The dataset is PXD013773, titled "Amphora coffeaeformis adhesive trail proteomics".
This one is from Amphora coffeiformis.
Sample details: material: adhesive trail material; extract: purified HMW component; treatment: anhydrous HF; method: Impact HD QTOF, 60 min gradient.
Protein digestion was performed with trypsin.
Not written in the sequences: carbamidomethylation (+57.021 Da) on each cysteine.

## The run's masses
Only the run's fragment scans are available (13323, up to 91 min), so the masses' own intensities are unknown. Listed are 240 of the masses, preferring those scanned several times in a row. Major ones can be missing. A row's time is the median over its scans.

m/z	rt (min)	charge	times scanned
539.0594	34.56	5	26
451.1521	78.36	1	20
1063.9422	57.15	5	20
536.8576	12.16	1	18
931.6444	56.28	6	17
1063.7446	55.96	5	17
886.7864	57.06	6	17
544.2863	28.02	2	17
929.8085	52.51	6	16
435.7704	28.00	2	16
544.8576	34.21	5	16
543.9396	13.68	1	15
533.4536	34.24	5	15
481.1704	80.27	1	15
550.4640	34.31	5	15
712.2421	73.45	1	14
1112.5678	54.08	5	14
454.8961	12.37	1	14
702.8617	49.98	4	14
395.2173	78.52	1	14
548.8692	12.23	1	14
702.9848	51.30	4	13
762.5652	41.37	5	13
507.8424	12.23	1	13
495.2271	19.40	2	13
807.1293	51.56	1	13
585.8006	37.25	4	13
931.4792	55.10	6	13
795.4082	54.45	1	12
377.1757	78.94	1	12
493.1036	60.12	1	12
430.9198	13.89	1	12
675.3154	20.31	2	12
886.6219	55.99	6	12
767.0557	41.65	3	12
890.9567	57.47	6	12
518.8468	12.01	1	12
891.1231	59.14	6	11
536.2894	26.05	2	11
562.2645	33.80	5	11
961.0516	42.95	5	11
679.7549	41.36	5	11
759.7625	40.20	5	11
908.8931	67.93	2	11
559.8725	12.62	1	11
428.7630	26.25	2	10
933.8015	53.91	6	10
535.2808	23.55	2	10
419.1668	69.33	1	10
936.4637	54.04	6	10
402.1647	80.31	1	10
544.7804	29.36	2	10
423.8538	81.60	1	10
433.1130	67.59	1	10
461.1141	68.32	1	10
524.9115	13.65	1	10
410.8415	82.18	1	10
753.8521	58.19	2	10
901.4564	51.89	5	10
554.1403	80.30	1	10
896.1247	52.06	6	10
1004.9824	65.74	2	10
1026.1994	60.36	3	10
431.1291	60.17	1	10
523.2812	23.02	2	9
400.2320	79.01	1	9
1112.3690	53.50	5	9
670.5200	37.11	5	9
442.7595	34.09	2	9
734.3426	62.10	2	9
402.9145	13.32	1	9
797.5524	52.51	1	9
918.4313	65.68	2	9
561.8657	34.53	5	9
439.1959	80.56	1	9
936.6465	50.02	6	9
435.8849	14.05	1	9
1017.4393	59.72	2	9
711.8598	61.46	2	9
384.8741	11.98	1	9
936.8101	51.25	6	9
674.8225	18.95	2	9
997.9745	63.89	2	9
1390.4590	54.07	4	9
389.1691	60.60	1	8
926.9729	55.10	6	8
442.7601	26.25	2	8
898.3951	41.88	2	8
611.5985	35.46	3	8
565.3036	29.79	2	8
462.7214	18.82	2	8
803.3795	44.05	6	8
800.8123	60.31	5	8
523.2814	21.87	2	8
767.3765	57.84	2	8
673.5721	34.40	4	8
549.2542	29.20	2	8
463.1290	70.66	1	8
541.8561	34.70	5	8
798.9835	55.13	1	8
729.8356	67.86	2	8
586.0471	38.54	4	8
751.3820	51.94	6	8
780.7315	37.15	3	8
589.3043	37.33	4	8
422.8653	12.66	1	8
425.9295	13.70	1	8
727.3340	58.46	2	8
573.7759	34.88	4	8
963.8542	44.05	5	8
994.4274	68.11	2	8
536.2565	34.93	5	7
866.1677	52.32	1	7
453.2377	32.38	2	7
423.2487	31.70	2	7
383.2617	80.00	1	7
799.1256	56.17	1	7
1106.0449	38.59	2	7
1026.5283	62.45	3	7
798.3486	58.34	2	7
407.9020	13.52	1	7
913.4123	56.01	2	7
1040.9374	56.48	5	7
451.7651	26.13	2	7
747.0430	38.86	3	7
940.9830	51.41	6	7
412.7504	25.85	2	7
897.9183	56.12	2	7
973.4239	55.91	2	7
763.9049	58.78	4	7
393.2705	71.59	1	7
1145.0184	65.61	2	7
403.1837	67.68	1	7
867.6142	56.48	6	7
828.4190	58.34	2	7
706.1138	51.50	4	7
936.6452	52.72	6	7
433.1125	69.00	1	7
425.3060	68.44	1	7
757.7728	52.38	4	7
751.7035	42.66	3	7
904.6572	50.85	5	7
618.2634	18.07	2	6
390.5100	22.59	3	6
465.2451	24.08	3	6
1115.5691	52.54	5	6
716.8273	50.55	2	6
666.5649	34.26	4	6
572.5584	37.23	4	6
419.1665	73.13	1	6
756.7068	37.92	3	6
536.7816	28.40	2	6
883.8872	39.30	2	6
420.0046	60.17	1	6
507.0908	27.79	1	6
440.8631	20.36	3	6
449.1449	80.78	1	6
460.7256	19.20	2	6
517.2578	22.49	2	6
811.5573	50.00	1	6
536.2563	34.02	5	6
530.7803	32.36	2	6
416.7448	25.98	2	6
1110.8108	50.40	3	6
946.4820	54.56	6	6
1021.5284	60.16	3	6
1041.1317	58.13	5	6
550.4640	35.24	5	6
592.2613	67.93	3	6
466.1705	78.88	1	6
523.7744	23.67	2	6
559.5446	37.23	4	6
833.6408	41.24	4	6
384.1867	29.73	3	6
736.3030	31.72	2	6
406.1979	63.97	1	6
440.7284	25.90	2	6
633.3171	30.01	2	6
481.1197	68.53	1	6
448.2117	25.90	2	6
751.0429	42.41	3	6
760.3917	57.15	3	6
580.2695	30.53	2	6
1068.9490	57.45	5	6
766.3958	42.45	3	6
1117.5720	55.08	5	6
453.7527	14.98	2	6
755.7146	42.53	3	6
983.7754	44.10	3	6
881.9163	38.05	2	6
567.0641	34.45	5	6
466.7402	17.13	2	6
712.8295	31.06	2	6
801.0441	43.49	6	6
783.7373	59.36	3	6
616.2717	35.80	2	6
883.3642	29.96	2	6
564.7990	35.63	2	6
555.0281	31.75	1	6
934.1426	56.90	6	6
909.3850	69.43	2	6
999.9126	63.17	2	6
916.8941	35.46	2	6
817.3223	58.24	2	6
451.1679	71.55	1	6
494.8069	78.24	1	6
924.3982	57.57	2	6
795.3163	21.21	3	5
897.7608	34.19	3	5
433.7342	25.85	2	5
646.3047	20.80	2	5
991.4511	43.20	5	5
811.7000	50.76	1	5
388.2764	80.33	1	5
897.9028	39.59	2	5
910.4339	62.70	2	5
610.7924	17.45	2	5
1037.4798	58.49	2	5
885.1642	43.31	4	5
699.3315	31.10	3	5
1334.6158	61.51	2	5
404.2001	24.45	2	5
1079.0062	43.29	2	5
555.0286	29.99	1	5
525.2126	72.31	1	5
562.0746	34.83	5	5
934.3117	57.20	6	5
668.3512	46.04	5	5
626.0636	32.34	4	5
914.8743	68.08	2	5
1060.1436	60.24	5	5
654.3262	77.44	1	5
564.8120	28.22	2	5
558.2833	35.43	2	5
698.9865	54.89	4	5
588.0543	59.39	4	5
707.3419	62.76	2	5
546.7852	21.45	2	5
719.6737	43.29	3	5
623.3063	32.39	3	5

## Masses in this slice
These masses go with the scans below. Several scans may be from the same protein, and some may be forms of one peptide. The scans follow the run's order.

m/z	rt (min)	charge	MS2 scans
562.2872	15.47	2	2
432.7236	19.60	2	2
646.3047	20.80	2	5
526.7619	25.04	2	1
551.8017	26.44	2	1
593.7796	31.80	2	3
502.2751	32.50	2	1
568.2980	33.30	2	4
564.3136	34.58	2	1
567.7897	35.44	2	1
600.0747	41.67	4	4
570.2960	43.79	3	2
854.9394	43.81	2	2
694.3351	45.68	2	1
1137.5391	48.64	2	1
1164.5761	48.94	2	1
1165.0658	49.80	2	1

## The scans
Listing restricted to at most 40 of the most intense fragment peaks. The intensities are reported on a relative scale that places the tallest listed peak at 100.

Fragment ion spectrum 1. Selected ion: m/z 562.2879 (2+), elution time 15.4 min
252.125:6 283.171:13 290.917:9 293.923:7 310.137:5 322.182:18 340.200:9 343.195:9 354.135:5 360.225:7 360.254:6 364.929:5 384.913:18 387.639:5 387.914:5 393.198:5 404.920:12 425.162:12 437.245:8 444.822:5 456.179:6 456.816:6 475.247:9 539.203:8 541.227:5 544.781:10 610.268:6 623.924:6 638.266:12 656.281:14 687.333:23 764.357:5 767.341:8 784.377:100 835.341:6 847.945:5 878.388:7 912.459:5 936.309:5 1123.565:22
Proposed sequence: GPGKPPDDNVK
Estimated confidence: 98%
Other contenders: none found
From: VWFD domain-containing protein (A0A516EZ43)
Fragment ions:
mz,ion
310.137,internal PPD
322.182,b4-H2O+
340.200,b4+
343.195,y3-NH3+
360.225,y3+
425.162,internal PPDD
437.245,b5+
475.247,y4+
539.203,internal PPDDN
687.333,y6+
764.357,b8+
784.377,y7+
878.388,b9+
1123.565,p+

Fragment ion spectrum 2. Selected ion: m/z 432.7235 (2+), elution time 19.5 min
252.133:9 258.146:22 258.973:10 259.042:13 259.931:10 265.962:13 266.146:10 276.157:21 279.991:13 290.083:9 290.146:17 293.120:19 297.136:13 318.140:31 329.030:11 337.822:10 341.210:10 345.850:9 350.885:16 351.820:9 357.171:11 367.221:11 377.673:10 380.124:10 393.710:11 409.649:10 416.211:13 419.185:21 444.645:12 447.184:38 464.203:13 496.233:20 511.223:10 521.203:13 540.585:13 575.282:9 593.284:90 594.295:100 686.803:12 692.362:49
Proposed sequence: TAVPGYEK
Estimated confidence: 98%
Other contenders: none found
From: VWFD domain-containing protein (A0A516EZ61)
Fragment ions:
mz,ion
258.146,y2-H2O+
276.157,y2+
496.233,y4+
575.282,y5-H2O+
593.284,y5+
692.362,y6+

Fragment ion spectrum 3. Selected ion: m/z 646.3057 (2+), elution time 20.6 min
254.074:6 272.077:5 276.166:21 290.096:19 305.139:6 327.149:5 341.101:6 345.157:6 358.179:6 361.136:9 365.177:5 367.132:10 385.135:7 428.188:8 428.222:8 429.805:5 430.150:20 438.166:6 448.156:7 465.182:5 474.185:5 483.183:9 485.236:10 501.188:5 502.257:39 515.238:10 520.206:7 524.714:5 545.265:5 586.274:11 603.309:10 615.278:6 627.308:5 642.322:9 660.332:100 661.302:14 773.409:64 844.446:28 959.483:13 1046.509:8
Proposed sequence: ASSSDALGTPETR
Estimated confidence: 99%
Other contenders: none found
From: VWFD domain-containing protein (A0A516EZ61)
Fragment ions:
mz,ion
276.166,y2+
290.096,internal SSD
361.136,internal SSDA
430.150,b5-H2O+
485.236,y4-NH3+
501.188,b6-H2O+
502.257,y4+
515.238,y10-NH3++
586.274,y5-NH3+
603.309,y5+
642.322,y6-H2O+
660.332,y6+
773.409,y7+
844.446,y8+
959.483,y9+
1046.509,y10+

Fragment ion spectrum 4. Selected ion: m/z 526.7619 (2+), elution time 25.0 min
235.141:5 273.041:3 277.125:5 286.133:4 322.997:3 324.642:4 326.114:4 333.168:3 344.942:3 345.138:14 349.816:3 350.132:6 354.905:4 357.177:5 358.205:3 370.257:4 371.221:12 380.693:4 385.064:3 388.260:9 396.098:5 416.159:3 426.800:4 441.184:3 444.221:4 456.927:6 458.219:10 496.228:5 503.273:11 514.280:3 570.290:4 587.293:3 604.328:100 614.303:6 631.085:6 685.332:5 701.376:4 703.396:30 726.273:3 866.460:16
Proposed sequence: GEYVTDQLK
Estimated confidence: 99%
Other contenders: none found
From: VWFD domain-containing protein (A0A516EZ43)
Fragment ions:
mz,ion
345.138,internal TDQ
350.132,b3+
357.177,internal DQL
388.260,y3+
503.273,y4+
587.293,y5-NH3+
604.328,y5+
703.396,y6+
866.460,y7+

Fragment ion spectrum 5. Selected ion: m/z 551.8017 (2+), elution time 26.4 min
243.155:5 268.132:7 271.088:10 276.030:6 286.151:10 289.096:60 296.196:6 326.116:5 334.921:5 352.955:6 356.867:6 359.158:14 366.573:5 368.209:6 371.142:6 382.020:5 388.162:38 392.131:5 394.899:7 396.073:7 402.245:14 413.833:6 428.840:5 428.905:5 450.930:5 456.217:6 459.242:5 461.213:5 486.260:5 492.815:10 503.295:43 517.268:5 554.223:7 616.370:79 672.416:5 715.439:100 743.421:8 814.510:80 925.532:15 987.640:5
Proposed sequence: CQVVLTVQR
Estimated confidence: 99%
Other contenders: none found
From: VWFD domain-containing protein (A0A516EZ61)
Fragment ions:
mz,ion
271.088,b2-H2O+
286.151,y2-NH3+
289.096,b2+
371.142,b3-NH3+
388.162,b3+
402.245,y3+
486.260,y4-NH3+
503.295,y4+
616.370,y5+
715.439,y6+
814.510,y7+
925.532,y8-NH3+

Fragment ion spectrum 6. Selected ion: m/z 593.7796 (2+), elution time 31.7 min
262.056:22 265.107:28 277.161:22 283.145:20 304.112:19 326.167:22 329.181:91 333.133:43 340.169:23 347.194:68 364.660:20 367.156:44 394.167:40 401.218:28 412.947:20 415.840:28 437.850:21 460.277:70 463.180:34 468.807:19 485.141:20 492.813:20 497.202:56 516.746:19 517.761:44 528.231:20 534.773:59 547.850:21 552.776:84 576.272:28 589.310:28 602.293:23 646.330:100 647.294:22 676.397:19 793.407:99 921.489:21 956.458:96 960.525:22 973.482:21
Proposed sequence: TEYFGEIEAK
Estimated confidence: 99%
Other contenders: none found
From: VWFD domain-containing protein (A0A516EZ45)
Fragment ions:
mz,ion
329.181,y3-H2O+
347.194,y3+
394.167,b3+
460.277,y4+
497.202,internal EYFG
589.310,y5+
646.330,y6+
793.407,y7+
956.458,y8+

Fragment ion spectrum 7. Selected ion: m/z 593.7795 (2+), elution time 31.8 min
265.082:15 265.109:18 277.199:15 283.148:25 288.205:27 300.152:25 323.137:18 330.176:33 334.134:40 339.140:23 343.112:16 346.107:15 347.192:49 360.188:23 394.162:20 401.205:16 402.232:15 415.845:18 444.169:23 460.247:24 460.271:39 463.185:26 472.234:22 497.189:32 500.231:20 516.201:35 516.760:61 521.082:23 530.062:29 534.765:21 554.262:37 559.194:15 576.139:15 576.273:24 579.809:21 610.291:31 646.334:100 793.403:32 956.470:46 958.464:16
Same precursor as scan 6 and at about the same time. Recurring here: scan 6's b3+, y3+, y4+, y6+, y7+ and y8+.
Proposed sequence: TEYFGEIEAK
Estimated confidence: 99%
Other contenders: none found
From: VWFD domain-containing protein (A0A516EZ45)
Fragment ions:
mz,ion
300.152,internal GEI
347.192,y3+
394.162,b3+
460.271,y4+
646.334,y6+
793.403,y7+
956.470,y8+

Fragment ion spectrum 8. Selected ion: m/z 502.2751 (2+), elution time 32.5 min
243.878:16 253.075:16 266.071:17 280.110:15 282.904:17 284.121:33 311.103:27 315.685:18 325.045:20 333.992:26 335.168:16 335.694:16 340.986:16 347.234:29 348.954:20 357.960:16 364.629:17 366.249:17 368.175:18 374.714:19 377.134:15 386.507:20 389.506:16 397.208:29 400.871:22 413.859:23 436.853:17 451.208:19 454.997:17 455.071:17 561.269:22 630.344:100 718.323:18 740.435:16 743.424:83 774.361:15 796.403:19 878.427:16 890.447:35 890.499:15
Proposed sequence: LM[Oxidation]LPGELSK
Estimated confidence: 90%
Other contenders: none found
From: Histone H2B (ACOF00016_LOCUS1373, A0A6S8JC38)
Fragment ions:
mz,ion
347.234,y3+
397.208,internal LPGE
630.344,y6+
743.424,y7+

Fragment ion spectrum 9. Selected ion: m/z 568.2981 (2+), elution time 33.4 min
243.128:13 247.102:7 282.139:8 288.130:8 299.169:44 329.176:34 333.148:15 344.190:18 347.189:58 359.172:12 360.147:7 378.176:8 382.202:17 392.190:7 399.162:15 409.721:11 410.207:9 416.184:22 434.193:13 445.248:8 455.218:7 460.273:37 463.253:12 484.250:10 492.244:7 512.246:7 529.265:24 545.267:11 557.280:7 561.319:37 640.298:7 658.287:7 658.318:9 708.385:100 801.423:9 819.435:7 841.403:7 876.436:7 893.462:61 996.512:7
Proposed sequence: ELGQFTIEAK
Estimated confidence: 99%
Other contenders: none found
From: VWFD domain-containing protein (A0A516EZ61)
Fragment ions:
mz,ion
282.139,b3-H2O+
299.169,internal LGQ
329.176,y3-H2O+
347.189,y3+
409.721,y7-H2O++
460.273,y4+
561.319,y5+
658.318,b6-H2O+
708.385,y6+
876.436,y8-NH3+
893.462,y8+

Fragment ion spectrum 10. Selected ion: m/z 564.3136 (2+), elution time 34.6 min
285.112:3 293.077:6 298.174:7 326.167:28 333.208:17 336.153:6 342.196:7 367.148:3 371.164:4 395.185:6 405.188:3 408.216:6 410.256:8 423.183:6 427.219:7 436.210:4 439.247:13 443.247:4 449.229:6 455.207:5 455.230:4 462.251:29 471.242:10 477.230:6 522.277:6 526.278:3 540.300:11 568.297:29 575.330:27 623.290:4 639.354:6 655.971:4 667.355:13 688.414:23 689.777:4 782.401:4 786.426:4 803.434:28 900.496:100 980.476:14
Proposed sequence: LNPDLLEVSK
Estimated confidence: 99%
Other contenders: none found
From: VWFD domain-containing protein (A0A516EZ45)
Fragment ions:
mz,ion
326.167,internal PDL
333.208,y3+
342.196,internal DLL
423.183,b4-NH3+
439.247,internal PDLL
462.251,y4+
575.330,y5+
667.355,internal PDLLEV
688.414,y6+
786.426,y7-NH3+
803.434,y7+
900.496,y8+

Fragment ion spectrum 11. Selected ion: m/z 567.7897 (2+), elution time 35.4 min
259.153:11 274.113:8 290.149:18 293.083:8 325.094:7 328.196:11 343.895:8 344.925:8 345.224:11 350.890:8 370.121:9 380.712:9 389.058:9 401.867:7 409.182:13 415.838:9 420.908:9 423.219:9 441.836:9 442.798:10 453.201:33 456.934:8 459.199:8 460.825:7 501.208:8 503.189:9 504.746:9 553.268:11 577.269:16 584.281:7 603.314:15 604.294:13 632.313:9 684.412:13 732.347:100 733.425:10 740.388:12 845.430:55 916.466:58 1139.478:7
Proposed sequence: AFAIEEEIGR
Estimated confidence: 99%
Other contenders: none found
From: Oxygen-evolving enhancer protein (ACOF00016_LOCUS10568, A0A7S3P902)
Fragment ions:
mz,ion
290.149,b3+
328.196,y3-NH3+
345.224,y3+
423.219,y7++
603.314,y5+
732.347,y6+
845.430,y7+
916.466,y8+

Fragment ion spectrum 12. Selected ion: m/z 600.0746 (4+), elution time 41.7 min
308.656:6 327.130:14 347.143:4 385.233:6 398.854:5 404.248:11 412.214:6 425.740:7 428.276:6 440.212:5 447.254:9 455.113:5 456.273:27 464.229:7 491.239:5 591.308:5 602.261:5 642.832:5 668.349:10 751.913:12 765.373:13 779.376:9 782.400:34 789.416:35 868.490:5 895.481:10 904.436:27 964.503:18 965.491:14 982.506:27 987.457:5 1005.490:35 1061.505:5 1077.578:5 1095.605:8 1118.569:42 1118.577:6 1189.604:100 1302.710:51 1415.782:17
Proposed sequence: KVDLPDNLSIIALTN[Deamidated]GRGDGTVK
Estimated confidence: 99%
Other contenders: none found
From: VWFD domain-containing protein (A0A516EZ61)
Fragment ions:
mz,ion
327.130,internal PDN
404.248,y4+
440.212,internal LPDN
456.273,b4+
668.349,b6+
751.913,y15++
765.373,b7-NH3+
782.400,b7+
789.416,y8+
895.481,b8+
904.436,y9+
964.503,b9-H2O+
965.491,b9-NH3+
982.506,b9+
1005.490,y10+
1077.578,b10-H2O+
1095.605,b10+
1118.577,y11+
1189.604,y12+
1302.710,y13+
1415.782,y14+

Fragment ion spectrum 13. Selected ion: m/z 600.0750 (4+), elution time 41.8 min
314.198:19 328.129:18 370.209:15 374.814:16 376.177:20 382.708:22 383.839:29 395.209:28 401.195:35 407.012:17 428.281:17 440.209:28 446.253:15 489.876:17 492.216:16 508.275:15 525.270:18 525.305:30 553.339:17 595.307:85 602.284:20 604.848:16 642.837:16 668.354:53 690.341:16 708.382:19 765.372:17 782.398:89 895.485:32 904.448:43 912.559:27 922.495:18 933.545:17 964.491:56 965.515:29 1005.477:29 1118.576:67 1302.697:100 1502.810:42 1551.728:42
Same precursor as scan 12 and at about the same time. Shared peaks include that scan's b6+, b7+, b8+, y9+, y10+, y11+ and y13+.
Proposed sequence: KVDLPDNLSIIALTN[Deamidated]GRGDGTVK
Estimated confidence: 95%
Other contenders: none found
From: VWFD domain-containing protein (A0A516EZ61)
Fragment ions:
mz,ion
395.209,y8++
440.209,internal LPDN
553.339,b5+
595.307,y12++
604.848,b11++
642.837,y13-H2O++
668.354,b6+
708.382,y14++
765.372,b7-NH3+
782.398,b7+
895.485,b8+
904.448,y9+
964.491,b9-H2O+
1005.477,y10+
1118.576,y11+
1302.697,y13+
1502.810,y15+

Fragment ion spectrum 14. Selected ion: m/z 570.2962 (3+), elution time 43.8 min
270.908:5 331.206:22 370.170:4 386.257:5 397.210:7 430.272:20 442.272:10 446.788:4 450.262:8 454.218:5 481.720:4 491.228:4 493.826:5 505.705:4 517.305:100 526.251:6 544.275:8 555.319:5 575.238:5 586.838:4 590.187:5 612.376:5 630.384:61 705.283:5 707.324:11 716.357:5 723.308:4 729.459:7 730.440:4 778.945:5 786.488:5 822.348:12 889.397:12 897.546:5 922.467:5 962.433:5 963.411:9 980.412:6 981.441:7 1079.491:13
Proposed sequence: VPAEFYDTGVLSVGVR
Estimated confidence: 99%
Other contenders: none found
From: VWFD domain-containing protein (A0A516EZ45)
Fragment ions:
mz,ion
331.206,y3+
397.210,b4+
430.272,y4+
517.305,y5+
526.251,b5-H2O+
544.275,b5+
612.376,y6-H2O+
630.384,y6+
707.324,b6+
729.459,y7+
786.488,y8+
822.348,b7+
962.433,b9-H2O+
980.412,b9+
1079.491,b10+

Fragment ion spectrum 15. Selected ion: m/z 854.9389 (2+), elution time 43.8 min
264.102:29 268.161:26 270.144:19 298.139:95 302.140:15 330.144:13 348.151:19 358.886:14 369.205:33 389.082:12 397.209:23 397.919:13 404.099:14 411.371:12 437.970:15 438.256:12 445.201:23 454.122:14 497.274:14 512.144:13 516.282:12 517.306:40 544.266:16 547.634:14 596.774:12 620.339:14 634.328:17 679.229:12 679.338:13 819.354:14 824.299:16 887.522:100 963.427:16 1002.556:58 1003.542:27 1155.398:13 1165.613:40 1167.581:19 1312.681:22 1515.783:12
The same neutral mass as scan 14, at another charge and at about the same time. Recurring here: scan 14's b4+, b5+ and y5+.
Proposed sequence: VPAEFYDTGVLSVGVR
Estimated confidence: 90%
Other contenders: none found
From: VWFD domain-containing protein (A0A516EZ45)
Fragment ions:
mz,ion
268.161,b3+
298.139,internal PAE
330.144,internal AEF-H2O
348.151,internal AEF
397.209,b4+
516.282,a5+
517.306,y5+
544.266,b5+
887.522,y9+
1002.556,y10+
1165.613,y11+
1312.681,y12+

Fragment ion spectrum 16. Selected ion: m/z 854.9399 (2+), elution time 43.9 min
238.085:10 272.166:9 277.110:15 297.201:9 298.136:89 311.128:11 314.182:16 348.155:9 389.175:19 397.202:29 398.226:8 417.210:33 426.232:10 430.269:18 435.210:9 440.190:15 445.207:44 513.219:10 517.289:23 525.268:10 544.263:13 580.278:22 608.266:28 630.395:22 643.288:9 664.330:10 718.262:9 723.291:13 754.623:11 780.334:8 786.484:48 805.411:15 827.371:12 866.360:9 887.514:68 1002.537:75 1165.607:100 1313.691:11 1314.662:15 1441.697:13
The same neutral mass as scan 14, at another charge and at about the same time. The peaks in common include that scan's b4+, b5+, y4+, y6+ and y8+.
Proposed sequence: VPAEFYDTGVLSVGVR
Estimated confidence: 90%
Other contenders: none found
From: VWFD domain-containing protein (A0A516EZ45)
Fragment ions:
mz,ion
298.136,internal PAE
314.182,y3-NH3+
397.202,b4+
430.269,y4+
544.263,b5+
608.266,internal PAEFY
630.395,y6+
723.291,internal PAEFYD
786.484,y8+
805.411,y15++
887.514,y9+
1002.537,y10+
1165.607,y11+
1441.697,y13+

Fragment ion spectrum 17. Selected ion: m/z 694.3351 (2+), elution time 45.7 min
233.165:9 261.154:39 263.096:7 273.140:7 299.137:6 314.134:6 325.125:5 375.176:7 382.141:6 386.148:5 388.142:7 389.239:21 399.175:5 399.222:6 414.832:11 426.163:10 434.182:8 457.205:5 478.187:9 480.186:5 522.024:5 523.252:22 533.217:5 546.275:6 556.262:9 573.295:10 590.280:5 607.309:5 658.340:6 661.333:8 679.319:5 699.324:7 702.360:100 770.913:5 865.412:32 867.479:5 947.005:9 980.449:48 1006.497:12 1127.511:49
Proposed sequence: FLFDYPTDLEK
Estimated confidence: 99%
Other contenders: none found
From: VWFD domain-containing protein (A0A516EZ43)
Fragment ions:
mz,ion
233.165,a2+
261.154,b2+
314.134,internal PTD
389.239,y3+
426.163,internal FDY
523.252,b4+
702.360,y6+
865.412,y7+
980.449,y8+
1127.511,y9+

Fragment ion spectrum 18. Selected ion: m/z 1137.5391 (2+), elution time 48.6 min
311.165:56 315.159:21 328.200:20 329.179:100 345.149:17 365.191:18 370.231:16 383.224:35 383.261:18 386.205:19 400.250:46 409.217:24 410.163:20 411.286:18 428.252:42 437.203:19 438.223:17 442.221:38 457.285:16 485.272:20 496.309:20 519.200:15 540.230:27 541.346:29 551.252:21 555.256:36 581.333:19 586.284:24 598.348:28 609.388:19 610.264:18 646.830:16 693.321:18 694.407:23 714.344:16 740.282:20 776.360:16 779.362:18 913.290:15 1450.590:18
Proposed sequence: ITNVIGLLGTVSDSM[Oxidation]SDNFM[Oxidation]K
Estimated confidence: 90%
Other contenders: none found
From: VWFD domain-containing protein (A0A516EZ61)
Fragment ions:
mz,ion
311.165,b3-H2O+
329.179,b3+
383.261,internal VIGL
400.250,a4+
428.252,b4+
555.256,y4+
581.333,b6-NH3+
598.348,b6+
694.407,b7-NH3+
740.282,y6-NH3+
1450.590,y13+

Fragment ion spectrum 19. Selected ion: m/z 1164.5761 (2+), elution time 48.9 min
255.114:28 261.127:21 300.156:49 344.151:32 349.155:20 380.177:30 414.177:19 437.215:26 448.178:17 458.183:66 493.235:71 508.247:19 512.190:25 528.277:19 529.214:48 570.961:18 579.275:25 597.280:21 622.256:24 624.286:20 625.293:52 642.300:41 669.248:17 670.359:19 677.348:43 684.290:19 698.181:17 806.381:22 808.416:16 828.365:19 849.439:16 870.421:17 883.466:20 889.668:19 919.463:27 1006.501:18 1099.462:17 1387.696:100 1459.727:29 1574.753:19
Proposed sequence: AIDLNDIDAPNGLSIEAISSSGR
Estimated confidence: 90%
Other contenders: none found
From: VWFD domain-containing protein (A0A516EZ61)
Fragment ions:
mz,ion
300.156,b3+
458.183,internal DLND
493.235,y5+
624.286,b6-H2O+
642.300,b6+
677.348,y7+
806.381,y8+
870.421,b8+
919.463,y9+
1006.501,y10+
1387.696,y14+

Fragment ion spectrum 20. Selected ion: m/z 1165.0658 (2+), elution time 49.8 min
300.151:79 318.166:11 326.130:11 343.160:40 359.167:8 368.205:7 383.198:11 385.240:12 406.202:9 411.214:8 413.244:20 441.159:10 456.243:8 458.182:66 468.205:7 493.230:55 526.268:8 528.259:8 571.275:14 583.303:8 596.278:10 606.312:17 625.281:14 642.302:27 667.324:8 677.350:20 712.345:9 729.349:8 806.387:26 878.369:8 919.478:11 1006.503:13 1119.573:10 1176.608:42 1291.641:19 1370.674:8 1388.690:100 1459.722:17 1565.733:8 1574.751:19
Relative to scan 19, this peptide measures about 0.98 Da heavier. The peaks in common include scan 19's b3+, b6+, y5+, y7+, y8+, y9+ and y10+. Shifted by that mass: that scan's y14+ to 1388.690.
Proposed sequence: AIDLNDIDAPN[Deamidated]GLSIEAISSSGR
Estimated confidence: 99%
Other contenders: none found
From: VWFD domain-containing protein (A0A516EZ61)
Fragment ions:
mz,ion
300.151,b3+
343.160,internal DLN
406.202,y4+
456.243,internal IDLN
458.182,internal DLND
493.230,y5+
583.303,internal PN[Deamidated]GLSI
606.312,y6+
625.281,b6-NH3+
642.302,b6+
677.350,y7+
806.387,y8+
919.478,y9+
1006.503,y10+
1119.573,y11+
1176.608,y12+
1291.641,y13+
1370.674,y14-H2O+
1388.690,y14+
1459.722,y15+
1574.751,y16+

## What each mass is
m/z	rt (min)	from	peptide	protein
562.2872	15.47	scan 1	GPGKPPDDNVK	VWFD domain-containing protein (A0A516EZ43)
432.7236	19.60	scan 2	TAVPGYEK	VWFD domain-containing protein (A0A516EZ61)
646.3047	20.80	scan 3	ASSSDALGTPETR	VWFD domain-containing protein (A0A516EZ61)
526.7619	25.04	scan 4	GEYVTDQLK	VWFD domain-containing protein (A0A516EZ43)
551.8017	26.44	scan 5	CQVVLTVQR	VWFD domain-containing protein (A0A516EZ61)
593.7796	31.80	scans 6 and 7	TEYFGEIEAK	VWFD domain-containing protein (A0A516EZ45)
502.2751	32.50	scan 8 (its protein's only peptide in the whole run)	LM[Oxidation]LPGELSK	Histone H2B (A0A6S8JC38) (rests on one peptide)
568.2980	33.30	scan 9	ELGQFTIEAK	VWFD domain-containing protein (A0A516EZ61)
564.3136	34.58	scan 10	LNPDLLEVSK	VWFD domain-containing protein (A0A516EZ45)
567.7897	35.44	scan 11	AFAIEEEIGR	Oxygen-evolving enhancer protein (A0A7S3P902)
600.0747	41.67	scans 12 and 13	KVDLPDNLSIIALTN[Deamidated]GRGDGTVK	VWFD domain-containing protein (A0A516EZ61)
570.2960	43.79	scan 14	VPAEFYDTGVLSVGVR	VWFD domain-containing protein (A0A516EZ45)
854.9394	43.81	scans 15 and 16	VPAEFYDTGVLSVGVR	VWFD domain-containing protein (A0A516EZ45)
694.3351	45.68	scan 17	FLFDYPTDLEK	VWFD domain-containing protein (A0A516EZ43)
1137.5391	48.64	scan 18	ITNVIGLLGTVSDSM[Oxidation]SDNFM[Oxidation]K	VWFD domain-containing protein (A0A516EZ61)
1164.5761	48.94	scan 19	AIDLNDIDAPNGLSIEAISSSGR	VWFD domain-containing protein (A0A516EZ61)
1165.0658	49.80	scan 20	AIDLNDIDAPN[Deamidated]GLSIEAISSSGR	VWFD domain-containing protein (A0A516EZ61)

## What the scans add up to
- Scans 1, 4 and 17: 3 peptides of VWFD domain-containing protein (A0A516EZ43). These scans cover residues 35-43, 138-148 and 154-164 of its 500 residues.
- Scans 2, 3, 5, 9, 12, 13, 18, 19 and 20: 7 peptides of VWFD domain-containing protein (A0A516EZ61). These scans cover residues 213-235, 279-291, 321-328, 334-356, 392-401, 411-419 and 761-781 of its 999 residues.
- Scans 6, 7, 10, 14, 15 and 16: 3 peptides of VWFD domain-containing protein (A0A516EZ45). These scans cover residues 191-200, 253-262 and 278-293 of its 575 residues.